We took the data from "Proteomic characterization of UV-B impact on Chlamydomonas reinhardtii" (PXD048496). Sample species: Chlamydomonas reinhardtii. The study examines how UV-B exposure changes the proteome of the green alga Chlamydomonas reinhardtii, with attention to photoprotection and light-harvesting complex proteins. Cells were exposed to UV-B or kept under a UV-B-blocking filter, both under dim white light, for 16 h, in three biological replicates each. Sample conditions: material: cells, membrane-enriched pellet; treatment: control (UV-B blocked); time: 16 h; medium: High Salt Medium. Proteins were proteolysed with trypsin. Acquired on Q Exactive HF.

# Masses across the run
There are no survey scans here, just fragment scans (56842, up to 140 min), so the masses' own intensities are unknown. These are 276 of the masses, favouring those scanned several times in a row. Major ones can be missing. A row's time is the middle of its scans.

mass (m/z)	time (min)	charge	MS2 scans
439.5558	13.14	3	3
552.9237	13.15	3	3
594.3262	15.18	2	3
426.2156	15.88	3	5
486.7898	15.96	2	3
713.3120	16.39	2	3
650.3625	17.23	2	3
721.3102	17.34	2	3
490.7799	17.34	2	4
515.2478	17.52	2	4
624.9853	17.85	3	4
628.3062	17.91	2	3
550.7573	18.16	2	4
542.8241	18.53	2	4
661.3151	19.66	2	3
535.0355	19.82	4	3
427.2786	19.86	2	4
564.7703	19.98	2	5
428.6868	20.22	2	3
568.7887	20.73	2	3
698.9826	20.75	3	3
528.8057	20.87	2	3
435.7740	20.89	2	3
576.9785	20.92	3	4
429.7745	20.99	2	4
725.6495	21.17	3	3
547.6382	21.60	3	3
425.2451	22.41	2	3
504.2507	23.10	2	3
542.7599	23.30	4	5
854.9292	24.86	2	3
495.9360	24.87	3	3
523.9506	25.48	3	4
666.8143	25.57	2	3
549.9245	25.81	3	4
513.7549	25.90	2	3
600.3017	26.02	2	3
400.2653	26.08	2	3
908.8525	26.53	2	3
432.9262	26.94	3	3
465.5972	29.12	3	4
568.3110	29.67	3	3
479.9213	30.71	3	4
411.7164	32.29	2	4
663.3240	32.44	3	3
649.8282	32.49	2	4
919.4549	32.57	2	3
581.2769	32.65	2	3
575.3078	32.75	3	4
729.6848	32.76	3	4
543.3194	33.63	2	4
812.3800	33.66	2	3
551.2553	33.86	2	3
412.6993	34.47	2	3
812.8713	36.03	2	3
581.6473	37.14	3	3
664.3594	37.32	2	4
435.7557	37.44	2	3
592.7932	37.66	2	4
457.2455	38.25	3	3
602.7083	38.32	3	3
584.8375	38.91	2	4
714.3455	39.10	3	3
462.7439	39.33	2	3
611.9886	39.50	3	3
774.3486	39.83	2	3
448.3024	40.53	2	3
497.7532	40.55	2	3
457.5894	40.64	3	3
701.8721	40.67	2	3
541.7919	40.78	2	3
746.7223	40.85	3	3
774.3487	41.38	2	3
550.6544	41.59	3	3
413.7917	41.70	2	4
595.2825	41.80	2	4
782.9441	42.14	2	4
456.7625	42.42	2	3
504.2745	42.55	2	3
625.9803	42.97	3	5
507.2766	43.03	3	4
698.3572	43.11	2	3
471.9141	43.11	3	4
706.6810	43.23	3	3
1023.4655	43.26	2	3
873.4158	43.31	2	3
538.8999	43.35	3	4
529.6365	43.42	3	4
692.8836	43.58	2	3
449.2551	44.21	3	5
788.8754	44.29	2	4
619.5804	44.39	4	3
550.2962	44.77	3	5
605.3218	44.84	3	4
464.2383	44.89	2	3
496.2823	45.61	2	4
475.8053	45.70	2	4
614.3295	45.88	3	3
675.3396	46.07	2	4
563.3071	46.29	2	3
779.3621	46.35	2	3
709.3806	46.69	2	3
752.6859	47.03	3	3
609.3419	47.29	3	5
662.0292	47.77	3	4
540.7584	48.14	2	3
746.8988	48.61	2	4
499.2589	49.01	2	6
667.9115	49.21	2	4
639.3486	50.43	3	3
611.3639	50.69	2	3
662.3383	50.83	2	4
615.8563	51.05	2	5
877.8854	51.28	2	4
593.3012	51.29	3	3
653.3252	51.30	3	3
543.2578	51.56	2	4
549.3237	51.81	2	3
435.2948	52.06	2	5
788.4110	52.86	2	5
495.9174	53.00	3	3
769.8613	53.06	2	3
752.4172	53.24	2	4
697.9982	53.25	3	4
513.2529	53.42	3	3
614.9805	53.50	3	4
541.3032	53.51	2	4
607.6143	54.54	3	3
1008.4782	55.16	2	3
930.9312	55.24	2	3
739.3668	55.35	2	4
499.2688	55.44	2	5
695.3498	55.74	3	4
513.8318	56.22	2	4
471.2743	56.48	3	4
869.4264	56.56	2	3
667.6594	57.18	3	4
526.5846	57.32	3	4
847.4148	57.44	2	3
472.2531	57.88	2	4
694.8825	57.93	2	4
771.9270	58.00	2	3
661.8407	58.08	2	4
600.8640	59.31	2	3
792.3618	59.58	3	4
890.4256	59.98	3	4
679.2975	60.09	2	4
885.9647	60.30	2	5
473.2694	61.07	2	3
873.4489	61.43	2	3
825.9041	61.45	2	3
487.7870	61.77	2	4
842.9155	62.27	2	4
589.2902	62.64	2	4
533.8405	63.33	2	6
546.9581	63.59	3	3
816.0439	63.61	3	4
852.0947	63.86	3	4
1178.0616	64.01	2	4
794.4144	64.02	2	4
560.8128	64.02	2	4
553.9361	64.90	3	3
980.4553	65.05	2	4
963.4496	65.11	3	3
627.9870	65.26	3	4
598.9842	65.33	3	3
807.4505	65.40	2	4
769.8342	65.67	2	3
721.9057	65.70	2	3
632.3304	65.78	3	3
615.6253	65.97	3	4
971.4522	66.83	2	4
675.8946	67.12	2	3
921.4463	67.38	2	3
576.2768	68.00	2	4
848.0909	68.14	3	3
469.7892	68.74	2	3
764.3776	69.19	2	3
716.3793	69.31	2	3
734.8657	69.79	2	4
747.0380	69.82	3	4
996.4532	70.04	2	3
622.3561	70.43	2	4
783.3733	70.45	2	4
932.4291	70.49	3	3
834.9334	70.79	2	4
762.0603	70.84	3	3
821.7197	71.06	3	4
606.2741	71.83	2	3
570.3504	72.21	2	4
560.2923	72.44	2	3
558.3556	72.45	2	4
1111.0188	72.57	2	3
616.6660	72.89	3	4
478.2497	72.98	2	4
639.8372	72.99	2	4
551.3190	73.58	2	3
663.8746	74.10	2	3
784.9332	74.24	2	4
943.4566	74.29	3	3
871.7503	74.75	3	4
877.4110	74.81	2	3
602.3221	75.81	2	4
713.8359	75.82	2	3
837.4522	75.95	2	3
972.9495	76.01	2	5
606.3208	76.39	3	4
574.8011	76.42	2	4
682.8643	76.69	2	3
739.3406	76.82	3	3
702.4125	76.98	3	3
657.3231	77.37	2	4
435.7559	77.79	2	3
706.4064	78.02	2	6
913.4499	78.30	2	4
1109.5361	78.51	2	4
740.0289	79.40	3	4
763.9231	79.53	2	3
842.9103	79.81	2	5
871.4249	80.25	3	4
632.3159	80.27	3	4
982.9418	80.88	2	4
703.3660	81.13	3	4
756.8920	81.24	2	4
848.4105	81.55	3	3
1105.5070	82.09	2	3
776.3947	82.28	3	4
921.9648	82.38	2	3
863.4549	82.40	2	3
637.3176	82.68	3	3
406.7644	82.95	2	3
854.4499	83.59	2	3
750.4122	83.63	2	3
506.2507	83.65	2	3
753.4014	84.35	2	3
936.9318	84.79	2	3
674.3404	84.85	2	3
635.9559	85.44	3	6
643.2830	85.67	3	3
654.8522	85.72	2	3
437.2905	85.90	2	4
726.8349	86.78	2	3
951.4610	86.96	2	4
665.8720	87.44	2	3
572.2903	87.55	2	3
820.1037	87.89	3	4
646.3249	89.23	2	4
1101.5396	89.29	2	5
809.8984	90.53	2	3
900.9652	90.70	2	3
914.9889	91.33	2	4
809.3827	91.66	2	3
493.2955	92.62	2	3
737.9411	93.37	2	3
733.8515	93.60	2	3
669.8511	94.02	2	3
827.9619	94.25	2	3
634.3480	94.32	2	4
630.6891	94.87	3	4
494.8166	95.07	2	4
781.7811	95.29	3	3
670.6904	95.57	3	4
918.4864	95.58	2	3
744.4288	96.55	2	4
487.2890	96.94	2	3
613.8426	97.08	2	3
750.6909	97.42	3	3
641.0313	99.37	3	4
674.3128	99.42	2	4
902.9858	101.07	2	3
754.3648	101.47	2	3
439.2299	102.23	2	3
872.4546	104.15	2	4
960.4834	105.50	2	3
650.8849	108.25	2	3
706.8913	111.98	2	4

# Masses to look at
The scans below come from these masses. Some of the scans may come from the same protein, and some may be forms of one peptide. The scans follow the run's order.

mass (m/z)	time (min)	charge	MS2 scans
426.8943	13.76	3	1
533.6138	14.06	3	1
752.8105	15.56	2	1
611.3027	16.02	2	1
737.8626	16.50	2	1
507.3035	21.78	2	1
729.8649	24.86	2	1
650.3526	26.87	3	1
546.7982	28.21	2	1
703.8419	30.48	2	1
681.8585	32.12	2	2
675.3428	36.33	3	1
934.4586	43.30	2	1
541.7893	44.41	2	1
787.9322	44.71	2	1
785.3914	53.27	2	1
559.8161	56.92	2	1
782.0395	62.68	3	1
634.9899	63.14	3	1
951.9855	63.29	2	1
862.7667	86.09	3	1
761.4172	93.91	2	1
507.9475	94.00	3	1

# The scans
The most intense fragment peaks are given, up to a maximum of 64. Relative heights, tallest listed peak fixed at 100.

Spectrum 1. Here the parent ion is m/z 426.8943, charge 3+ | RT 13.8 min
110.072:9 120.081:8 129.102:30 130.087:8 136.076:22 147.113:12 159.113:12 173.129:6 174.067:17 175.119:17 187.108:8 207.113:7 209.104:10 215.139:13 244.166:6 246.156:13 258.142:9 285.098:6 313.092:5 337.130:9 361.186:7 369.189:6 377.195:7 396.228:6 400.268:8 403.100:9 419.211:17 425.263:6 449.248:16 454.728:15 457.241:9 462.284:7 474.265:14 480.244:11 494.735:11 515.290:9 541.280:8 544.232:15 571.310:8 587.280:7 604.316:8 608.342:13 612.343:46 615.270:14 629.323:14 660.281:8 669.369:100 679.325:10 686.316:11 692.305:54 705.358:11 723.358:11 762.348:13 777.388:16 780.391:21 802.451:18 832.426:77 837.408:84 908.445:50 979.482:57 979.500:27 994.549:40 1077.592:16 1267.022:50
Peptide: LSVAAGGDKDAFK (confident)
From: DEAD-box ATP-dependent RNA helicase 28 (CHLRE_10g420900v5, A0A2K3D959)
Annotation:
110.072 9 ?
120.081 8 imm(F)
129.102 30 y1-H2O
130.087 8 y1-NH3
136.076 22 ?
147.113 12 y1
159.113 12 ?
173.129 6 a2
174.067 17 ?
175.119 17 ?
187.108 8 ?
207.113 7 ?
209.104 10 ?
215.139 13 ?
244.166 6 ?
246.156 13 ?
258.142 9 ?
285.098 6 ?
313.092 5 ?
337.130 9 ?
361.186 7 ?
369.189 6 ?
377.195 7 ?
396.228 6 ?
400.268 8 ?
403.100 9 ?
419.211 17 y8++
425.263 6 ?
449.248 16 ?
454.728 15 y9++
457.241 9 ?
462.284 7 ?
474.265 14 ?
480.244 11 y4
494.735 11 ?
515.290 9 ?
541.280 8 ?
544.232 15 ?
571.310 8 ?
587.280 7 ?
604.316 8 ?
608.342 13 y5
612.343 46 ?
615.270 14 ?
629.323 14 ?
660.281 8 ?
669.369 100 ?
679.325 10 ?
686.316 11 ?
692.305 54 ?
705.358 11 y6-H2O
723.358 11 y6
762.348 13 ?
777.388 16 ?
780.391 21 y7
802.451 18 ?
832.426 77 ?
837.408 84 y8
908.445 50 y9
979.482 57 y10
979.500 27 ?
994.549 40 ?
1077.592 16 ?
1267.022 50 ?

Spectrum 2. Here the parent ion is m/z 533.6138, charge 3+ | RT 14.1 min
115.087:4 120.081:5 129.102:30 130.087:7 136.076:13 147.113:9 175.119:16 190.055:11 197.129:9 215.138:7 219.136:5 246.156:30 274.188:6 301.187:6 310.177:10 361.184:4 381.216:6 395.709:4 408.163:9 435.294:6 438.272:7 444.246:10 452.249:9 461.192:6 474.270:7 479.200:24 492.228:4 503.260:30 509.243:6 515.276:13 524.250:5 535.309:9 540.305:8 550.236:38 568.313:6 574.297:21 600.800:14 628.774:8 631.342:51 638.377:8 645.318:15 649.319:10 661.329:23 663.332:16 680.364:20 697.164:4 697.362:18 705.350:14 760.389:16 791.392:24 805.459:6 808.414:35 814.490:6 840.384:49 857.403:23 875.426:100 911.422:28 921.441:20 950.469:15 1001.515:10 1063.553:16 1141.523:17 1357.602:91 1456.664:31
Peptide: [+27.9949]-NHQAALKQEVAAYK (probable)
From: MI domain-containing protein (CHLRE_09g415800v5, A0A2K3DG12)
Annotation:
115.087 4 ?
120.081 5 ?
129.102 30 y1-H2O
130.087 7 y1-NH3
136.076 13 imm(Y)
147.113 9 y1
175.119 16 ?
190.055 11 ?
197.129 9 ?
215.138 7 ?
219.136 5 ?
246.156 30 ?
274.188 6 ?
301.187 6 ?
310.177 10 y2
361.184 4 ?
381.216 6 y3
395.709 4 y7-H2O++
408.163 9 b3
435.294 6 ?
438.272 7 ?
444.246 10 ?
452.249 9 y4
461.192 6 b4-H2O
474.270 7 ?
479.200 24 b4
492.228 4 ?
503.260 30 ?
509.243 6 ?
515.276 13 ?
524.250 5 ?
535.309 9 ?
540.305 8 ?
550.236 38 b5
568.313 6 ?
574.297 21 b10++
600.800 14 ?
628.774 8 ?
631.342 51 ?
638.377 8 ?
645.318 15 b6-H2O
649.319 10 ?
661.329 23 ?
663.332 16 ?
680.364 20 y6
697.164 4 ?
697.362 18 ?
705.350 14 ?
760.389 16 ?
791.392 24 y7-NH3
805.459 6 ?
808.414 35 y7
814.490 6 ?
840.384 49 ?
857.403 23 ?
875.426 100 ?
911.422 28 ?
921.441 20 ?
950.469 15 ?
1001.515 10 ?
1063.553 16 ?
1141.523 17 ?
1357.602 91 ?
1456.664 31 ?

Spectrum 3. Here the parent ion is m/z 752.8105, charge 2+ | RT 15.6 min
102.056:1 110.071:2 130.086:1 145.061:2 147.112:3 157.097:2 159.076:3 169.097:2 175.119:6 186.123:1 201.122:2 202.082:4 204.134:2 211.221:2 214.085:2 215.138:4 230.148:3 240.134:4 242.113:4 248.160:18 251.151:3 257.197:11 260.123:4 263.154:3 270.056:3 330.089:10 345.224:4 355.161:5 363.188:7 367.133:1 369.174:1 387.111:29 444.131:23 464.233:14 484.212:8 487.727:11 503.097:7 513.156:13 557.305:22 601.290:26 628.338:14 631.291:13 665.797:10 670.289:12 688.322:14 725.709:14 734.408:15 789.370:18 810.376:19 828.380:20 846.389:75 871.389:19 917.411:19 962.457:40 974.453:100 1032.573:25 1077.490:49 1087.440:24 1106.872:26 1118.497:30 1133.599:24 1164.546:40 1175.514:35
Peptide: C[+39.9949]WGGSGAGTSHTDTK (likely)
From: MI domain-containing protein (CHLRE_09g415800v5, A0A2K3DG12), if the peptide is right
Annotation:
102.056 1 ?
110.071 2 imm(H)
130.086 1 y1-NH3
145.061 2 int. GS
147.112 3 y1
157.097 2 ?
159.076 3 int. GT
169.097 2 ?
175.119 6 ?
186.123 1 ?
201.122 2 ?
202.082 4 int. GGS
204.134 2 ?
211.221 2 ?
214.085 2 ?
215.138 4 ?
230.148 3 y2-H2O
240.134 4 ?
242.113 4 ?
248.160 18 y2
251.151 3 ?
257.197 11 ?
260.123 4 ?
263.154 3 ?
270.056 3 ?
330.089 10 b2
345.224 4 ?
355.161 5 ?
363.188 7 y3
367.133 1 ?
369.174 1 ?
387.111 29 b3
444.131 23 b4
464.233 14 y4
484.212 8 ?
487.727 11 y10++
503.097 7 ?
513.156 13 b5-H2O
557.305 22 ?
601.290 26 y5
628.338 14 ?
631.291 13 ?
665.797 10 ?
670.289 12 ?
688.322 14 y6
725.709 14 ?
734.408 15 ?
789.370 18 y7
810.376 19 ?
828.380 20 y8-H2O
846.389 75 y8
871.389 19 ?
917.411 19 ?
962.457 40 ?
974.453 100 y10
1032.573 25 ?
1077.490 49 ?
1087.440 24 ?
1106.872 26 ?
1118.497 30 y12
1133.599 24 ?
1164.546 40 ?
1175.514 35 y13

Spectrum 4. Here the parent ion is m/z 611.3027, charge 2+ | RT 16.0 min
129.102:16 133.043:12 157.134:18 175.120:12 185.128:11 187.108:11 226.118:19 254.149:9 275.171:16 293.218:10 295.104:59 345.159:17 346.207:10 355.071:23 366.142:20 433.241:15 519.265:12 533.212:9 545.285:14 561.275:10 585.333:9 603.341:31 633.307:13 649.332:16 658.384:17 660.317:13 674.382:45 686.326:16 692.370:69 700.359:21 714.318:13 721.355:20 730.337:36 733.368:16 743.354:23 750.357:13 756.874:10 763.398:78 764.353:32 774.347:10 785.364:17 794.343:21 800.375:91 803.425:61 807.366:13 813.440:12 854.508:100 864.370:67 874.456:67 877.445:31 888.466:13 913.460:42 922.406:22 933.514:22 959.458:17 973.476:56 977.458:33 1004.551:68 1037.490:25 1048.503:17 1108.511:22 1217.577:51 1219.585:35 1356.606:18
Peptide: IAC[+57.0215]LDM[+15.9949]NLQK (probable)
From: T-complex protein 1 subunit alpha (CHLRE_10g439100v5, A8IIP9)
Annotation:
129.102 16 y1-H2O
133.043 12 imm(C(cam))
157.134 18 a2
175.120 12 ?
185.128 11 b2
187.108 11 ?
226.118 19 ?
254.149 9 ?
275.171 16 y2
293.218 10 ?
295.104 59 ?
345.159 17 b3
346.207 10 ?
355.071 23 ?
366.142 20 ?
433.241 15 ?
519.265 12 ?
533.212 9 ?
545.285 14 ?
561.275 10 ?
585.333 9 y5-CH4SO
603.341 31 ?
633.307 13 ?
649.332 16 y5
658.384 17 ?
660.317 13 ?
674.382 45 ?
686.326 16 ?
692.370 69 ?
700.359 21 y6-CH4SO
714.318 13 ?
721.355 20 ?
730.337 36 ?
733.368 16 ?
743.354 23 ?
750.357 13 ?
756.874 10 ?
763.398 78 ?
764.353 32 y6
774.347 10 ?
785.364 17 ?
794.343 21 ?
800.375 91 ?
803.425 61 ?
807.366 13 ?
813.440 12 y7-CH4SO
854.508 100 ?
864.370 67 ?
874.456 67 ?
877.445 31 y7
888.466 13 ?
913.460 42 ?
922.406 22 ?
933.514 22 ?
959.458 17 ?
973.476 56 y8-CH4SO
977.458 33 ?
1004.551 68 ?
1037.490 25 ?
1048.503 17 ?
1108.511 22 y9
1217.577 51 ?
1219.585 35 ?
1356.606 18 ?
Further peaks fit a co-eluting peptide: ATAIGM[+15.9949]DC[+57.0215]IPR, charge 2, m/z 610.79; its peaks: 175.120 y1; 545.285 y4; 660.317 y5; 864.370 y7; 977.458 y8

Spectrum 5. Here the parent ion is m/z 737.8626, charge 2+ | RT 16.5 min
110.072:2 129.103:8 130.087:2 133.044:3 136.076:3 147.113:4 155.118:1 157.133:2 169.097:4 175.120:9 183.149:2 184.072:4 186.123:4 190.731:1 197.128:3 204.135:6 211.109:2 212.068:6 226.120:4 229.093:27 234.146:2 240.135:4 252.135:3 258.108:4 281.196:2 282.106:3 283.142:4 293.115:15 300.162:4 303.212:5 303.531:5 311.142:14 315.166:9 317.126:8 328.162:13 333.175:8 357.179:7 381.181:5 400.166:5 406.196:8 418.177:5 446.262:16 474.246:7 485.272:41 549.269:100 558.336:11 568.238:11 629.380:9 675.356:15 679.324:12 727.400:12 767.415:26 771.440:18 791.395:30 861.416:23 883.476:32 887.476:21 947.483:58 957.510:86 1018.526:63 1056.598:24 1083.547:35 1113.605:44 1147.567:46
Peptide: NNVEAGVLEPAM[+15.9949]SK (confident)
From: T-complex protein 1 subunit alpha (CHLRE_10g439100v5, A8IIP9)
Annotation:
110.072 2 ?
129.103 8 y1-H2O
130.087 2 y1-NH3
133.044 3 ?
136.076 3 ?
147.113 4 y1
155.118 1 ?
157.133 2 ?
169.097 4 ?
175.120 9 ?
183.149 2 ?
184.072 4 ?
186.123 4 ?
190.731 1 ?
197.128 3 ?
204.135 6 ?
211.109 2 ?
212.068 6 b2-NH3
226.120 4 ?
229.093 27 b2
234.146 2 y2
240.135 4 ?
252.135 3 ?
258.108 4 int. EAG
281.196 2 ?
282.106 3 ?
283.142 4 ?
293.115 15 ?
300.162 4 ?
303.212 5 ?
303.531 5 ?
311.142 14 ?
315.166 9 ?
317.126 8 ?
328.162 13 b3
333.175 8 ?
357.179 7 int. VEAG
381.181 5 y3
400.166 5 ?
406.196 8 ?
418.177 5 ?
446.262 16 ?
474.246 7 y9++
485.272 41 y5-CH4SO
549.269 100 y5
558.336 11 ?
568.238 11 b6-NH3
629.380 9 ?
675.356 15 ?
679.324 12 ?
727.400 12 y7-CH4SO
767.415 26 ?
771.440 18 ?
791.395 30 y7
861.416 23 ?
883.476 32 ?
887.476 21 ?
947.483 58 y9
957.510 86 ?
1018.526 63 y10
1056.598 24 ?
1083.547 35 ?
1113.605 44 ?
1147.567 46 y11
Further peaks fit a co-eluting peptide: VTC[+57.0215]GVADAAAGGVVAR, charge 2, m/z 737.38; its peaks: 175.120 y1; 418.177 b4; 558.336 y6; 957.510 y11; 1113.605 y13

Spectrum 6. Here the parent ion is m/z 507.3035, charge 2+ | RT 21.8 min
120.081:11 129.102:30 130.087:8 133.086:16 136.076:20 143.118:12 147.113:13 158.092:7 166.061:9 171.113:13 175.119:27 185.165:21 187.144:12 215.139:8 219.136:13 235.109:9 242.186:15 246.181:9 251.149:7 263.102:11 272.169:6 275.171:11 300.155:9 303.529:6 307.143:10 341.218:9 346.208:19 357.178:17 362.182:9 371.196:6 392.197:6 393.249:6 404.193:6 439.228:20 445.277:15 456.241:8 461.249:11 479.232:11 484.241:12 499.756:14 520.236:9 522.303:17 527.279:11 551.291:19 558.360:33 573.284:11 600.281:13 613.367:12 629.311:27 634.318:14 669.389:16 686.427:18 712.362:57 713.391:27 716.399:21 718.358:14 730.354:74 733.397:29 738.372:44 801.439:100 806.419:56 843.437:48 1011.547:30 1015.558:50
Peptide: VLDQLVAAGK (confident)
From: MI domain-containing protein (CHLRE_09g415800v5, A0A2K3DG12)
Annotation:
120.081 11 ?
129.102 30 y1-H2O
130.087 8 y1-NH3
133.086 16 ?
136.076 20 ?
143.118 12 ?
147.113 13 y1
158.092 7 ?
166.061 9 ?
171.113 13 ?
175.119 27 ?
185.165 21 a2
187.144 12 ?
215.139 8 ?
219.136 13 ?
235.109 9 ?
242.186 15 ?
246.181 9 ?
251.149 7 ?
263.102 11 ?
272.169 6 ?
275.171 11 y3
300.155 9 ?
303.529 6 ?
307.143 10 ?
341.218 9 int. QLV
346.208 19 y4
357.178 17 int. LDQ
362.182 9 ?
371.196 6 ?
392.197 6 ?
393.249 6 ?
404.193 6 ?
439.228 20 ?
445.277 15 y5
456.241 8 b4
461.249 11 ?
479.232 11 ?
484.241 12 ?
499.756 14 ?
520.236 9 ?
522.303 17 ?
527.279 11 ?
551.291 19 ?
558.360 33 y6
573.284 11 ?
600.281 13 ?
613.367 12 ?
629.311 27 ?
634.318 14 ?
669.389 16 y7-NH3
686.427 18 y7
712.362 57 ?
713.391 27 ?
716.399 21 ?
718.358 14 ?
730.354 74 ?
733.397 29 ?
738.372 44 ?
801.439 100 y8
806.419 56 ?
843.437 48 ?
1011.547 30 ?
1015.558 50 ?

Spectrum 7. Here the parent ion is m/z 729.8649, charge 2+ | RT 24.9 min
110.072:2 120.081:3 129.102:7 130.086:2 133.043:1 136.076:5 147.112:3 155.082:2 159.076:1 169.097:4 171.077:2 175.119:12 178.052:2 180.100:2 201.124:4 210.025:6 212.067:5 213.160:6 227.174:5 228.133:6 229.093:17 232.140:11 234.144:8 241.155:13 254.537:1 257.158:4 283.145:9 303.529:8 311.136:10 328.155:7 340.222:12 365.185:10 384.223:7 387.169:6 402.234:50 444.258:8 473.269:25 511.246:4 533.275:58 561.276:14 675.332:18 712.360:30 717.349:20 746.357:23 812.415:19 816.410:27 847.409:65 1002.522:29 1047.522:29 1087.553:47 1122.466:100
Against scan 5, this peptide measures about 16.00 Da lighter. Shared peaks include that scan's b2, y1 and y2. Shifted by that mass: scan 5's y3 to 365.185, y5 to 533.275, y10 to 1002.522.
Peptide: NNVEAGVLEPAMSK (probable)
From: T-complex protein 1 subunit alpha (CHLRE_10g439100v5, A8IIP9)
Annotation:
110.072 2 ?
120.081 3 ?
129.102 7 y1-H2O
130.086 2 y1-NH3
133.043 1 ?
136.076 5 ?
147.112 3 y1
155.082 2 ?
159.076 1 ?
169.097 4 ?
171.077 2 ?
175.119 12 ?
178.052 2 ?
180.100 2 ?
201.124 4 ?
210.025 6 ?
212.067 5 b2-NH3
213.160 6 ?
227.174 5 ?
228.133 6 ?
229.093 17 b2
232.140 11 ?
234.144 8 y2
241.155 13 ?
254.537 1 ?
257.158 4 ?
283.145 9 ?
303.529 8 ?
311.136 10 b3-NH3
328.155 7 ?
340.222 12 ?
365.185 10 y3
384.223 7 ?
387.169 6 ?
402.234 50 ?
444.258 8 ?
473.269 25 ?
511.246 4 ?
533.275 58 y5
561.276 14 ?
675.332 18 ?
712.360 30 ?
717.349 20 ?
746.357 23 ?
812.415 19 ?
816.410 27 ?
847.409 65 ?
1002.522 29 y10
1047.522 29 ?
1087.553 47 ?
1122.466 100 ?

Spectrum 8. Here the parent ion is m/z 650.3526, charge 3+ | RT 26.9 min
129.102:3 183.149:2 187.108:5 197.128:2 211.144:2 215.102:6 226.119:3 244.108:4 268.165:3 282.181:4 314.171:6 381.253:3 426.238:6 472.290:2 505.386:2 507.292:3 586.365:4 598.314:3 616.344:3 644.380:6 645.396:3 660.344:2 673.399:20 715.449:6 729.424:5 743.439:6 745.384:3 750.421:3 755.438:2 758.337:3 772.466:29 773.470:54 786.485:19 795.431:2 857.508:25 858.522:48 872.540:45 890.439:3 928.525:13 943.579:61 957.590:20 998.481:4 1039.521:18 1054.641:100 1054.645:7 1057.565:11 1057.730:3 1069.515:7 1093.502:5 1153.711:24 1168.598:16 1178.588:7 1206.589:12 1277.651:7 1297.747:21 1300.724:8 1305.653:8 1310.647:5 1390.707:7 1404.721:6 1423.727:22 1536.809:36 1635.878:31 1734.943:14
Peptide: DVVVLIDREQGGEAHLAK (probable)
From: Uridine 5'-monophosphate synthase (CHLRE_01g048950v5, A0A2K3E7W9)
Annotation:
129.102 3 y1-H2O
183.149 2 ?
187.108 5 a2
197.128 2 ?
211.144 2 ?
215.102 6 b2
226.119 3 ?
244.108 4 ?
268.165 3 ?
282.181 4 ?
314.171 6 b3
381.253 3 ?
426.238 6 ?
472.290 2 ?
505.386 2 ?
507.292 3 ?
586.365 4 ?
598.314 3 y11++
616.344 3 ?
644.380 6 ?
645.396 3 ?
660.344 2 ?
673.399 20 ?
715.449 6 ?
729.424 5 ?
743.439 6 ?
745.384 3 ?
750.421 3 ?
755.438 2 ?
758.337 3 ?
772.466 29 ?
773.470 54 ?
786.485 19 ?
795.431 2 ?
857.508 25 ?
858.522 48 ?
872.540 45 ?
890.439 3 ?
928.525 13 ?
943.579 61 ?
957.590 20 ?
998.481 4 ?
1039.521 18 y10
1054.641 100 ?
1054.645 7 ?
1057.565 11 ?
1057.730 3 ?
1069.515 7 ?
1093.502 5 ?
1153.711 24 ?
1168.598 16 ?
1178.588 7 y11-NH3
1206.589 12 ?
1277.651 7 ?
1297.747 21 ?
1300.724 8 ?
1305.653 8 ?
1310.647 5 y12
1390.707 7 ?
1404.721 6 ?
1423.727 22 y13
1536.809 36 y14
1635.878 31 y15
1734.943 14 y16

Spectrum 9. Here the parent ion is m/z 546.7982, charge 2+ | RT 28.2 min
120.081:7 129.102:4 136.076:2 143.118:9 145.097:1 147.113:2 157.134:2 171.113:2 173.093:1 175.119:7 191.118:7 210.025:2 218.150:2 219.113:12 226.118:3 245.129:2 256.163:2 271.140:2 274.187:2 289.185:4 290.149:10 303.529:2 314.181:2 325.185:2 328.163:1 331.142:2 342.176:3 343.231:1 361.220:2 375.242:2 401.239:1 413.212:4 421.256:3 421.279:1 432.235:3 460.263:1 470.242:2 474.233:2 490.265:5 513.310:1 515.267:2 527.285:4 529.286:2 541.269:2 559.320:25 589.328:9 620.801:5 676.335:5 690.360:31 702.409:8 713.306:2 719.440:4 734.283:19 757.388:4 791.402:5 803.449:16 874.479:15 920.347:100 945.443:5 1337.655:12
Peptide: FAALMGAAAAAK (confident)
From: MI domain-containing protein (CHLRE_09g415800v5, A0A2K3DG12)
Annotation:
120.081 7 imm(F)
129.102 4 y1-H2O
136.076 2 ?
143.118 9 ?
145.097 1 ?
147.113 2 y1
157.134 2 ?
171.113 2 ?
173.093 1 ?
175.119 7 ?
191.118 7 a2
210.025 2 ?
218.150 2 y2
219.113 12 b2
226.118 3 ?
245.129 2 ?
256.163 2 int. AAL
271.140 2 int. GAAA
274.187 2 ?
289.185 4 y3
290.149 10 b3
303.529 2 ?
314.181 2 ?
325.185 2 ?
328.163 1 ?
331.142 2 int. MGAA
342.176 3 ?
343.231 1 ?
361.220 2 ?
375.242 2 ?
401.239 1 ?
413.212 4 ?
421.256 3 ?
421.279 1 ?
432.235 3 ?
460.263 1 ?
470.242 2 ?
474.233 2 ?
490.265 5 ?
513.310 1 ?
515.267 2 ?
527.285 4 ?
529.286 2 ?
541.269 2 ?
559.320 25 y7
589.328 9 ?
620.801 5 ?
676.335 5 ?
690.360 31 y8
702.409 8 ?
713.306 2 ?
719.440 4 ?
734.283 19 ?
757.388 4 ?
791.402 5 ?
803.449 16 y9
874.479 15 y10
920.347 100 ?
945.443 5 ?
1337.655 12 ?

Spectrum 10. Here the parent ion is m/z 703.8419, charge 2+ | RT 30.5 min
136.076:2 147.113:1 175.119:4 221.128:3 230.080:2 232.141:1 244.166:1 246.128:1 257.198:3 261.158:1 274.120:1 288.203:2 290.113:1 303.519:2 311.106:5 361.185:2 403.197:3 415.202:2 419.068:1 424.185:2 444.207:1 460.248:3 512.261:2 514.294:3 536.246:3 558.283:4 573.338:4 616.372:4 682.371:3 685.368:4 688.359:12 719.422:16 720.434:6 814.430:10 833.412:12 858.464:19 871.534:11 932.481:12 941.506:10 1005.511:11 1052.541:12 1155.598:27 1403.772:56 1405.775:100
Peptide: LC[+57.0215]QM[+15.9949]GLDLVEGR (confident)
From: T-complex protein 1 subunit alpha (CHLRE_10g439100v5, A8IIP9)
Annotation:
136.076 2 ?
147.113 1 ?
175.119 4 y1
221.128 3 ?
230.080 2 ?
232.141 1 y2
244.166 1 ?
246.128 1 a2
257.198 3 ?
261.158 1 ?
274.120 1 b2
288.203 2 ?
290.113 1 ?
303.519 2 ?
311.106 5 ?
361.185 2 y3
403.197 3 ?
415.202 2 ?
419.068 1 ?
424.185 2 ?
444.207 1 ?
460.248 3 y4
512.261 2 ?
514.294 3 ?
536.246 3 ?
558.283 4 y10-H2O++
573.338 4 y5
616.372 4 ?
682.371 3 ?
685.368 4 ?
688.359 12 y6
719.422 16 ?
720.434 6 ?
814.430 10 ?
833.412 12 ?
858.464 19 y8
871.534 11 ?
932.481 12 ?
941.506 10 y9-CH4SO
1005.511 11 y9
1052.541 12 ?
1155.598 27 ?
1403.772 56 ?
1405.775 100 ?

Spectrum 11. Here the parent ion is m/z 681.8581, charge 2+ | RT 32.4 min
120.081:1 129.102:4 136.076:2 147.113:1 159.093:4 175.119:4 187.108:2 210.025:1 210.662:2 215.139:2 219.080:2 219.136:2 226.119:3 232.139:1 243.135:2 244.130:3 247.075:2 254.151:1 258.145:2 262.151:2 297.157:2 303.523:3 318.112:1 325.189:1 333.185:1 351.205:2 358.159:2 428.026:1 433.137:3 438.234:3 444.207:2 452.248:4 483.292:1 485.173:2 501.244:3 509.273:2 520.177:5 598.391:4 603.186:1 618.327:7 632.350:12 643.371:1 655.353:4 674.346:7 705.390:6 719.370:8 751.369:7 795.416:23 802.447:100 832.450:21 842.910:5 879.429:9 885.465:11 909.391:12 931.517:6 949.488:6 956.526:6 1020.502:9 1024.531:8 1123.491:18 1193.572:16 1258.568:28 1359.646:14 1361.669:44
Peptide: GVSVAM[+15.9949]PPGVSAFK (confident)
From: MI domain-containing protein (CHLRE_09g415800v5, A0A2K3DG12)
Annotation:
120.081 1 imm(F)
129.102 4 a2
136.076 2 ?
147.113 1 y1
159.093 4 ?
175.119 4 ?
187.108 2 ?
210.025 1 ?
210.662 2 ?
215.139 2 ?
219.080 2 ?
219.136 2 ?
226.119 3 b3-H2O
232.139 1 ?
243.135 2 ?
244.130 3 b3
247.075 2 ?
254.151 1 int. PGV
258.145 2 int. SVA
262.151 2 ?
297.157 2 ?
303.523 3 ?
318.112 1 ?
325.189 1 b4-H2O
333.185 1 ?
351.205 2 int. PPGV
358.159 2 ?
428.026 1 ?
433.137 3 ?
438.234 3 int. PPGVS
444.207 2 ?
452.248 4 y4
483.292 1 ?
485.173 2 ?
501.244 3 ?
509.273 2 int. PPGVSA
520.177 5 ?
598.391 4 ?
603.186 1 ?
618.327 7 ?
632.350 12 ?
643.371 1 ?
655.353 4 ?
674.346 7 ?
705.390 6 y7
719.370 8 ?
751.369 7 ?
795.416 23 ?
802.447 100 y8
832.450 21 ?
842.910 5 ?
879.429 9 ?
885.465 11 ?
909.391 12 ?
931.517 6 ?
949.488 6 y9
956.526 6 y10-CH4SO
1020.502 9 y10
1024.531 8 ?
1123.491 18 ?
1193.572 16 ?
1258.568 28 ?
1359.646 14 ?
1361.669 44 ?
Further peaks fit a co-eluting peptide: MDADVLTIENSR, charge 2, m/z 682.33; its peaks: 175.119 y1; 247.075 b2; 262.151 y2; 318.112 b3; 433.137 b4; 719.370 y6; 832.450 y7; 931.517 y8

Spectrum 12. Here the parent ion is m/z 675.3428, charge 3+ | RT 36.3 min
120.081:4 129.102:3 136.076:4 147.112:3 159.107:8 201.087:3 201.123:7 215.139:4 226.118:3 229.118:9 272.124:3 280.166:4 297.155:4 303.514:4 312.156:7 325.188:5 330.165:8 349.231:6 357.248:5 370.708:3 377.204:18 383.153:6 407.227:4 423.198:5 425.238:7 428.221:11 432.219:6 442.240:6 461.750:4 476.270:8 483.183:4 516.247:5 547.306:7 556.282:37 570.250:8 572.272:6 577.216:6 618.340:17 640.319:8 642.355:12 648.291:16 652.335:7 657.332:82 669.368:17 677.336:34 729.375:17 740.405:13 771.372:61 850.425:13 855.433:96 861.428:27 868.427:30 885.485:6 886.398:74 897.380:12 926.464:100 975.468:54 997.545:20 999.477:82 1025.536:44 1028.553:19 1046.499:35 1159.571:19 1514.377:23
Peptide: RVADNLADAVLDNPQAGER (confident)
From: MI domain-containing protein (CHLRE_09g415800v5, A0A2K3DG12)
Annotation:
120.081 4 b2-NH3++
129.102 3 ?
136.076 4 ?
147.112 3 ?
159.107 8 ?
201.087 3 ?
201.123 7 int. LD-CO
215.139 4 ?
226.118 3 int. PQ
229.118 9 int. LD
272.124 3 ?
280.166 4 ?
297.155 4 int. PQA
303.514 4 ?
312.156 7 ?
325.188 5 ?
330.165 8 ?
349.231 6 ?
357.248 5 ?
370.708 3 b7++
377.204 18 ?
383.153 6 ?
407.227 4 ?
423.198 5 ?
425.238 7 ?
428.221 11 b8++
432.219 6 y4
442.240 6 b4
461.750 4 ?
476.270 8 ?
483.183 4 ?
516.247 5 ?
547.306 7 ?
556.282 37 b5
570.250 8 ?
572.272 6 ?
577.216 6 ?
618.340 17 ?
640.319 8 ?
642.355 12 ?
648.291 16 ?
652.335 7 b6-NH3
657.332 82 y6
669.368 17 b6
677.336 34 ?
729.375 17 ?
740.405 13 b7
771.372 61 y7
850.425 13 ?
855.433 96 b8
861.428 27 ?
868.427 30 ?
885.485 6 ?
886.398 74 y8
897.380 12 ?
926.464 100 b9
975.468 54 ?
997.545 20 a10
999.477 82 y9
1025.536 44 b10
1028.553 19 ?
1046.499 35 ?
1159.571 19 ?
1514.377 23 ?

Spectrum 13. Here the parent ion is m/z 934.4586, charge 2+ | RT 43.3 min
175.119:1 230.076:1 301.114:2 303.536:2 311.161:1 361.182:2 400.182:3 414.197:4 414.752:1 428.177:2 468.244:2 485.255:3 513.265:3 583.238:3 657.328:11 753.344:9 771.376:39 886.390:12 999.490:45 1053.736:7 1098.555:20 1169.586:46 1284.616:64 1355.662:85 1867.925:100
Relative to scan 12, the neutral mass is about 156.10 Da lighter. Shared peaks include scan 12's y6, y7, y8 and y9. Shifted by that mass: that scan's b5 to 400.182 (b4 here), b6 to 513.265 (b5 here).
Peptide: VADNLADAVLDNPQAGER (confident)
From: MI domain-containing protein (CHLRE_09g415800v5, A0A2K3DG12)
Annotation:
175.119 1 y1
230.076 1 int. DN
301.114 2 int. ADN
303.536 2 ?
311.161 1 ?
361.182 2 y3
400.182 3 b4
414.197 4 int. ADNL
414.752 1 ?
428.177 2 ?
468.244 2 ?
485.255 3 ?
513.265 3 b5
583.238 3 ?
657.328 11 y6
753.344 9 b8-NH3
771.376 39 y7
886.390 12 y8
999.490 45 y9
1053.736 7 ?
1098.555 20 y10
1169.586 46 y11
1284.616 64 y12
1355.662 85 y13
1867.925 100 ?

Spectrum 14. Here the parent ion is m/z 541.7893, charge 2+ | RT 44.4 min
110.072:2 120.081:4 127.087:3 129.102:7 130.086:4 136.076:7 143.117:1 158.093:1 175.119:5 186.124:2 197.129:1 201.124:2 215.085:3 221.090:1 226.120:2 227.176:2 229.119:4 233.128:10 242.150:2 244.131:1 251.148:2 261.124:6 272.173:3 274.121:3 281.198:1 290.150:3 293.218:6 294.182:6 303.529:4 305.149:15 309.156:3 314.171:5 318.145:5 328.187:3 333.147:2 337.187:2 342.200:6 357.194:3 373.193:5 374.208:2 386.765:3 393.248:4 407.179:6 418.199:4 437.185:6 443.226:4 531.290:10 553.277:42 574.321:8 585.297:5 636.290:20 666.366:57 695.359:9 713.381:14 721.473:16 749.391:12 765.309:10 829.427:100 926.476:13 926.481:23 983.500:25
Peptide: VGPYIC[+57.0215]VFK (confident)
From: Uridine 5'-monophosphate synthase (CHLRE_01g048950v5, A0A2K3E7W9)
Annotation:
110.072 2 ?
120.081 4 imm(F)
127.087 3 ?
129.102 7 a2
130.086 4 y1-NH3
136.076 7 imm(Y)
143.117 1 ?
158.093 1 ?
175.119 5 ?
186.124 2 ?
197.129 1 ?
201.124 2 ?
215.085 3 ?
221.090 1 ?
226.120 2 ?
227.176 2 ?
229.119 4 ?
233.128 10 int. PY-CO
242.150 2 ?
244.131 1 ?
251.148 2 ?
261.124 6 int. PY
272.173 3 ?
274.121 3 int. IC[+57.0215]
281.198 1 ?
290.150 3 ?
293.218 6 ?
294.182 6 y2
303.529 4 ?
305.149 15 ?
309.156 3 ?
314.171 5 ?
318.145 5 int. GPY
328.187 3 ?
333.147 2 ?
337.187 2 ?
342.200 6 ?
357.194 3 ?
373.193 5 int. IC[+57.0215]V
374.208 2 int. PYI
386.765 3 ?
393.248 4 y3
407.179 6 ?
418.199 4 ?
437.185 6 int. YIC[+57.0215]
443.226 4 ?
531.290 10 ?
553.277 42 y4
574.321 8 ?
585.297 5 ?
636.290 20 ?
666.366 57 y5
695.359 9 ?
713.381 14 ?
721.473 16 ?
749.391 12 ?
765.309 10 ?
829.427 100 y6
926.476 13 ?
926.481 23 y7
983.500 25 y8

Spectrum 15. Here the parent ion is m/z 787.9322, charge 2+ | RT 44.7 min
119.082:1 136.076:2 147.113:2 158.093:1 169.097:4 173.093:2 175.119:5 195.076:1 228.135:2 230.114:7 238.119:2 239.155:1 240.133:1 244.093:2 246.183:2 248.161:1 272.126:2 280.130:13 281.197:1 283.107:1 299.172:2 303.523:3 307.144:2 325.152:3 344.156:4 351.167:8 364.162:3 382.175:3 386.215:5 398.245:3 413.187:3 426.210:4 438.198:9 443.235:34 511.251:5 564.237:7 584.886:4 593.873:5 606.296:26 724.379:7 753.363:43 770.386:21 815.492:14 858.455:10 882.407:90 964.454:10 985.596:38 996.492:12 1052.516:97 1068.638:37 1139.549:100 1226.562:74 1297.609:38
Peptide: TQNVM[+15.9949]AVTAVANIVK (probable)
From: T-complex protein 1 subunit alpha (CHLRE_10g439100v5, A8IIP9)
Annotation:
119.082 1 ?
136.076 2 ?
147.113 2 y1
158.093 1 ?
169.097 4 ?
173.093 2 ?
175.119 5 ?
195.076 1 ?
228.135 2 ?
230.114 7 b2
238.119 2 ?
239.155 1 ?
240.133 1 ?
244.093 2 ?
246.183 2 y2
248.161 1 ?
272.126 2 ?
280.130 13 ?
281.197 1 ?
283.107 1 ?
299.172 2 ?
303.523 3 ?
307.144 2 ?
325.152 3 ?
344.156 4 b3
351.167 8 ?
364.162 3 ?
382.175 3 ?
386.215 5 ?
398.245 3 ?
413.187 3 ?
426.210 4 ?
438.198 9 ?
443.235 34 ?
511.251 5 ?
564.237 7 ?
584.886 4 ?
593.873 5 ?
606.296 26 ?
724.379 7 ?
753.363 43 ?
770.386 21 ?
815.492 14 y8
858.455 10 ?
882.407 90 ?
964.454 10 ?
985.596 38 y10
996.492 12 ?
1052.516 97 ?
1068.638 37 y11-CH4SO
1139.549 100 ?
1226.562 74 ?
1297.609 38 ?

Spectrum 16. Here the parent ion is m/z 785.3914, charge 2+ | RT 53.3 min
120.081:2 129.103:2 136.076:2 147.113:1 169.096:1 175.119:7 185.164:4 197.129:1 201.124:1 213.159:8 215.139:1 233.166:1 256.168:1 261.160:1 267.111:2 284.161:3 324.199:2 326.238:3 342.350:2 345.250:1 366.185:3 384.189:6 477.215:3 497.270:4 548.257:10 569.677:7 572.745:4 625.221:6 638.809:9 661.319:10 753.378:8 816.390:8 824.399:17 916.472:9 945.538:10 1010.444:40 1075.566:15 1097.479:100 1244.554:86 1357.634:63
Peptide: VLLFSGEYVEEER (confident)
From: Uncharacterized protein (CHLRE_12g511050v5, A8IKR9)
Annotation:
120.081 2 imm(F)
129.103 2 ?
136.076 2 imm(Y)
147.113 1 ?
169.096 1 ?
175.119 7 y1
185.164 4 a2
197.129 1 ?
201.124 1 ?
213.159 8 b2
215.139 1 ?
233.166 1 int. LF-CO
256.168 1 ?
261.160 1 int. LF
267.111 2 ?
284.161 3 ?
324.199 2 ?
326.238 3 b3
342.350 2 ?
345.250 1 ?
366.185 3 ?
384.189 6 ?
477.215 3 y7++
497.270 4 ?
548.257 10 ?
569.677 7 ?
572.745 4 ?
625.221 6 ?
638.809 9 ?
661.319 10 y5
753.378 8 ?
816.390 8 ?
824.399 17 ?
916.472 9 ?
945.538 10 ?
1010.444 40 y8
1075.566 15 ?
1097.479 100 y9
1244.554 86 y10
1357.634 63 y11

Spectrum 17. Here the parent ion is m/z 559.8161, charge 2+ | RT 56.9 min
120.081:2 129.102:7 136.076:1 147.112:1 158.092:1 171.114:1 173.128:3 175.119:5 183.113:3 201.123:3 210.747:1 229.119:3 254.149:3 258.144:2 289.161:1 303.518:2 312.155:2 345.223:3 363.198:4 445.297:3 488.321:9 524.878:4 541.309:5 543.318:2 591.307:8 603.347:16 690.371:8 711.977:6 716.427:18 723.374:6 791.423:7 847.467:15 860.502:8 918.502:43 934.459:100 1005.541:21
Peptide: LSAMLDVLTR (confident)
From: Uridine 5'-monophosphate synthase (CHLRE_01g048950v5, A0A2K3E7W9)
Annotation:
120.081 2 ?
129.102 7 ?
136.076 1 ?
147.112 1 ?
158.092 1 y1-NH3
171.114 1 ?
173.128 3 a2
175.119 5 y1
183.113 3 b2-H2O
201.123 3 b2
210.747 1 ?
229.119 3 int. LD
254.149 3 b3-H2O
258.144 2 ?
289.161 1 ?
303.518 2 ?
312.155 2 ?
345.223 3 ?
363.198 4 ?
445.297 3 ?
488.321 9 y4
524.878 4 ?
541.309 5 ?
543.318 2 ?
591.307 8 ?
603.347 16 y5
690.371 8 ?
711.977 6 ?
716.427 18 y6
723.374 6 ?
791.423 7 ?
847.467 15 y7
860.502 8 ?
918.502 43 y8
934.459 100 ?
1005.541 21 y9

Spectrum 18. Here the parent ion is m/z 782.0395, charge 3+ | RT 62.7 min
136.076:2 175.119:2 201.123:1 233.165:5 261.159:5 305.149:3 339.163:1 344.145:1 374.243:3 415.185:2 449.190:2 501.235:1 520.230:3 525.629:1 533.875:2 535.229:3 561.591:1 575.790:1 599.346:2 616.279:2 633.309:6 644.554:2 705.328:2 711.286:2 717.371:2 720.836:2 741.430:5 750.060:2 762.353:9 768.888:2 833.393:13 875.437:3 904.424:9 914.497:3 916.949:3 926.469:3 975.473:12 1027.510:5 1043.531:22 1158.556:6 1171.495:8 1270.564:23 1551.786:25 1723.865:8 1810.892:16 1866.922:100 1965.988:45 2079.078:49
Peptide: DLDAAAYNHEAVVAAAELAC[+57.0215]NR (confident)
From: MI domain-containing protein (CHLRE_09g415800v5, A0A2K3DG12)
Annotation:
136.076 2 imm(Y)
175.119 2 y1
201.123 1 a2
233.165 5 ?
261.159 5 ?
305.149 3 ?
339.163 1 ?
344.145 1 b3
374.243 3 ?
415.185 2 b4
449.190 2 y3
501.235 1 ?
520.230 3 y4
525.629 1 ?
533.875 2 ?
535.229 3 ?
561.591 1 ?
575.790 1 ?
599.346 2 ?
616.279 2 y5-NH3
633.309 6 y5
644.554 2 ?
705.328 2 ?
711.286 2 ?
717.371 2 ?
720.836 2 b14++
741.430 5 ?
750.060 2 ?
762.353 9 y6
768.888 2 ?
833.393 13 y7
875.437 3 ?
904.424 9 y8
914.497 3 ?
916.949 3 ?
926.469 3 ?
975.473 12 y9
1027.510 5 ?
1043.531 22 ?
1158.556 6 ?
1171.495 8 b11
1270.564 23 b12
1551.786 25 ?
1723.865 8 ?
1810.892 16 ?
1866.922 100 ?
1965.988 45 ?
2079.078 49 ?

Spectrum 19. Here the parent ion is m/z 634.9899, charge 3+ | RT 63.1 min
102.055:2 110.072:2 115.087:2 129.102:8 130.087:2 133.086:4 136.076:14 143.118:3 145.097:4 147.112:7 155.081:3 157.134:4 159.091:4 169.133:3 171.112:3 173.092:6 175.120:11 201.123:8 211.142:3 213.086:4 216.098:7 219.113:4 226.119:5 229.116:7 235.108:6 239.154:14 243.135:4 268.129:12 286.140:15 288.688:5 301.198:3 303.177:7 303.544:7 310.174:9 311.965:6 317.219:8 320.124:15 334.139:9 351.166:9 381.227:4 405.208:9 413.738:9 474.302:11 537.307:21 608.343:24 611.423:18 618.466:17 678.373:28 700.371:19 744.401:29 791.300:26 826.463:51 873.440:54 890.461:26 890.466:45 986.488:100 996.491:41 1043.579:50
Peptide: FADIGNTVVSQYAGGIYK (probable)
From: Uridine 5'-monophosphate synthase (CHLRE_01g048950v5, A0A2K3E7W9)
Annotation:
102.055 2 ?
110.072 2 ?
115.087 2 ?
129.102 8 y1-H2O
130.087 2 y1-NH3
133.086 4 ?
136.076 14 imm(Y)
143.118 3 ?
145.097 4 ?
147.112 7 y1
155.081 3 ?
157.134 4 ?
159.091 4 ?
169.133 3 ?
171.112 3 ?
173.092 6 ?
175.120 11 ?
201.123 8 ?
211.142 3 ?
213.086 4 ?
216.098 7 ?
219.113 4 b2
226.119 5 ?
229.116 7 ?
235.108 6 ?
239.154 14 ?
243.135 4 ?
268.129 12 ?
286.140 15 int. DIG
288.688 5 ?
301.198 3 ?
303.177 7 ?
303.544 7 ?
310.174 9 y2
311.965 6 ?
317.219 8 ?
320.124 15 ?
334.139 9 b3
351.166 9 ?
381.227 4 ?
405.208 9 ?
413.738 9 ?
474.302 11 ?
537.307 21 y5
608.343 24 y6
611.423 18 ?
618.466 17 ?
678.373 28 ?
700.371 19 y13++
744.401 29 ?
791.300 26 ?
826.463 51 ?
873.440 54 ?
890.461 26 ?
890.466 45 ?
986.488 100 y9
996.491 41 ?
1043.579 50 ?

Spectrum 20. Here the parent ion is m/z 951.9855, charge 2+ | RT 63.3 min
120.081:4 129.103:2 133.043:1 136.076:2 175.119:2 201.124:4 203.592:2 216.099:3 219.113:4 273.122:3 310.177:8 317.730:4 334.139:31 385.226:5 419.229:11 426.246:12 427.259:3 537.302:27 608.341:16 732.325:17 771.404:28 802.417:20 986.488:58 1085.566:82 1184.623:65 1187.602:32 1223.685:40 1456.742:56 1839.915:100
Same neutral mass as scan 19, at another charge and at about the same time. Shared peaks include that scan's b2, b3, y2, y5, y6 and y9.
Peptide: FADIGNTVVSQYAGGIYK (confident)
From: Uridine 5'-monophosphate synthase (CHLRE_01g048950v5, A0A2K3E7W9)
Annotation:
120.081 4 imm(F)
129.103 2 y1-H2O
133.043 1 ?
136.076 2 imm(Y)
175.119 2 ?
201.124 4 int. TV
203.592 2 ?
216.099 3 int. NT
219.113 4 b2
273.122 3 ?
310.177 8 y2
317.730 4 ?
334.139 31 b3
385.226 5 ?
419.229 11 ?
426.246 12 ?
427.259 3 ?
537.302 27 y5
608.341 16 y6
732.325 17 ?
771.404 28 y7
802.417 20 ?
986.488 58 y9
1085.566 82 y10
1184.623 65 y11
1187.602 32 ?
1223.685 40 ?
1456.742 56 y14
1839.915 100 ?

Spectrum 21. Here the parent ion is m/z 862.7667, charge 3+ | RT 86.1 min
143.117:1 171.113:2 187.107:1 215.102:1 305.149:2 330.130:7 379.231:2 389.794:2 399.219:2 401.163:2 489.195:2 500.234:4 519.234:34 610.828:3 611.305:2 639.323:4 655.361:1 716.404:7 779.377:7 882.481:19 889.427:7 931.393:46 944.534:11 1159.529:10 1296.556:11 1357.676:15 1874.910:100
Peptide: AVVDDVLPPAILSHIDPEADPSC[+57.0215]R (probable)
From: MI domain-containing protein (CHLRE_09g415800v5, A0A2K3DG12)
Annotation:
143.117 1 a2
171.113 2 b2
187.107 1 int. VD-CO
215.102 1 int. VD
305.149 2 ?
330.130 7 int. VDD
379.231 2 int. LPPA
389.794 2 ?
399.219 2 ?
401.163 2 ?
489.195 2 ?
500.234 4 b5
519.234 34 y4
610.828 3 ?
611.305 2 ?
639.323 4 ?
655.361 1 ?
716.404 7 ?
779.377 7 ?
882.481 19 ?
889.427 7 y16++
931.393 46 y8
944.534 11 ?
1159.529 10 ?
1296.556 11 y11
1357.676 15 ?
1874.910 100 y17

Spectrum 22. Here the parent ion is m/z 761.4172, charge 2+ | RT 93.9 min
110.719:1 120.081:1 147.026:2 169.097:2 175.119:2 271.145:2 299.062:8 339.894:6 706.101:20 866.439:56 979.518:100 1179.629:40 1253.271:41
Peptide: AAISSLLAEYLGASR (probable)
From: MI domain-containing protein (CHLRE_09g415800v5, A0A2K3DG12)
Annotation:
110.719 1 ?
120.081 1 ?
147.026 2 ?
169.097 2 ?
175.119 2 y1
271.145 2 ?
299.062 8 ?
339.894 6 ?
706.101 20 ?
866.439 56 y8
979.518 100 y9
1179.629 40 y11
1253.271 41 ?

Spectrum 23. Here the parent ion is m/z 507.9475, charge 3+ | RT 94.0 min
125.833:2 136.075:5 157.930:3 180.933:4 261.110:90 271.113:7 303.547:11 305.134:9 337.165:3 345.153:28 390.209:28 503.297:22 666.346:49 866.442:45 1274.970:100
Peptide: AAISSLLAEYLGASR (probable)
From: MI domain-containing protein (CHLRE_09g415800v5, A0A2K3DG12)
Annotation:
125.833 2 ?
136.075 5 imm(Y)
157.930 3 ?
180.933 4 ?
261.110 90 ?
271.113 7 ?
303.547 11 ?
305.134 9 ?
337.165 3 ?
345.153 28 ?
390.209 28 y4
503.297 22 y5
666.346 49 y6
866.442 45 y8
1274.970 100 ?

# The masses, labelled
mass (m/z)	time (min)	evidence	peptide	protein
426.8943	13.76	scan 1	LSVAAGGDKDAFK	DEAD-box ATP-dependent RNA helicase 28 (A0A2K3D959)
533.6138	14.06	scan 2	[+27.9949]-NHQAALKQEVAAYK	MI domain-containing protein (A0A2K3DG12)
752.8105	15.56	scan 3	C[+39.9949]WGGSGAGTSHTDTK (uncertain)	MI domain-containing protein (A0A2K3DG12), if the peptide is right
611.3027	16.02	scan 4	IAC[+57.0215]LDM[+15.9949]NLQK	T-complex protein 1 subunit alpha (A8IIP9)
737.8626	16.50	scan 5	NNVEAGVLEPAM[+15.9949]SK	T-complex protein 1 subunit alpha (A8IIP9)
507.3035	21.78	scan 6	VLDQLVAAGK	MI domain-containing protein (A0A2K3DG12)
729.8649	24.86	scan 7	NNVEAGVLEPAMSK	T-complex protein 1 subunit alpha (A8IIP9)
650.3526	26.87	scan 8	DVVVLIDREQGGEAHLAK	Uridine 5'-monophosphate synthase (A0A2K3E7W9)
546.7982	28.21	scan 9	FAALMGAAAAAK	MI domain-containing protein (A0A2K3DG12)
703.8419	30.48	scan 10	LC[+57.0215]QM[+15.9949]GLDLVEGR	T-complex protein 1 subunit alpha (A8IIP9)
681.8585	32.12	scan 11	GVSVAM[+15.9949]PPGVSAFK	MI domain-containing protein (A0A2K3DG12)
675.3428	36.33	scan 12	RVADNLADAVLDNPQAGER	MI domain-containing protein (A0A2K3DG12)
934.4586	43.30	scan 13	VADNLADAVLDNPQAGER	MI domain-containing protein (A0A2K3DG12)
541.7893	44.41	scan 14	VGPYIC[+57.0215]VFK	Uridine 5'-monophosphate synthase (A0A2K3E7W9)
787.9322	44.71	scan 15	TQNVM[+15.9949]AVTAVANIVK	T-complex protein 1 subunit alpha (A8IIP9)
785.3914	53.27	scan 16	VLLFSGEYVEEER	Uncharacterized protein (A8IKR9)
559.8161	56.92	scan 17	LSAMLDVLTR	Uridine 5'-monophosphate synthase (A0A2K3E7W9)
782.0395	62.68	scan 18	DLDAAAYNHEAVVAAAELAC[+57.0215]NR	MI domain-containing protein (A0A2K3DG12)
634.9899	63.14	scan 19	FADIGNTVVSQYAGGIYK	Uridine 5'-monophosphate synthase (A0A2K3E7W9)
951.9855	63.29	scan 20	FADIGNTVVSQYAGGIYK	Uridine 5'-monophosphate synthase (A0A2K3E7W9)
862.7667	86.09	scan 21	AVVDDVLPPAILSHIDPEADPSC[+57.0215]R	MI domain-containing protein (A0A2K3DG12)
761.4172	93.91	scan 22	AAISSLLAEYLGASR	MI domain-containing protein (A0A2K3DG12)
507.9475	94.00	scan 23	AAISSLLAEYLGASR	MI domain-containing protein (A0A2K3DG12)

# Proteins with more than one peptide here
- Scans 2, 6, 9, 11, 12, 13, 18, 21, 22 and 23: 9 peptides of MI domain-containing protein (CHLRE_09g415800v5, A0A2K3DG12). These scans cover residues 110-123, 226-249, 286-300, 363-393, 449-462, 649-670 and 743-752 of its 760 residues. Scan 3 may belong here too.
- Scans 4, 5, 7, 10 and 15: 4 peptides of T-complex protein 1 subunit alpha (CHLRE_10g439100v5, A8IIP9). These scans cover residues 24-38, 243-252, 492-503 and 506-519 of its 551 residues.
- Scans 8, 14, 17, 19 and 20: 4 peptides of Uridine 5'-monophosphate synthase (CHLRE_01g048950v5, A0A2K3E7W9). These scans cover residues 176-193, 204-213, 304-312 and 346-363 of its 514 residues.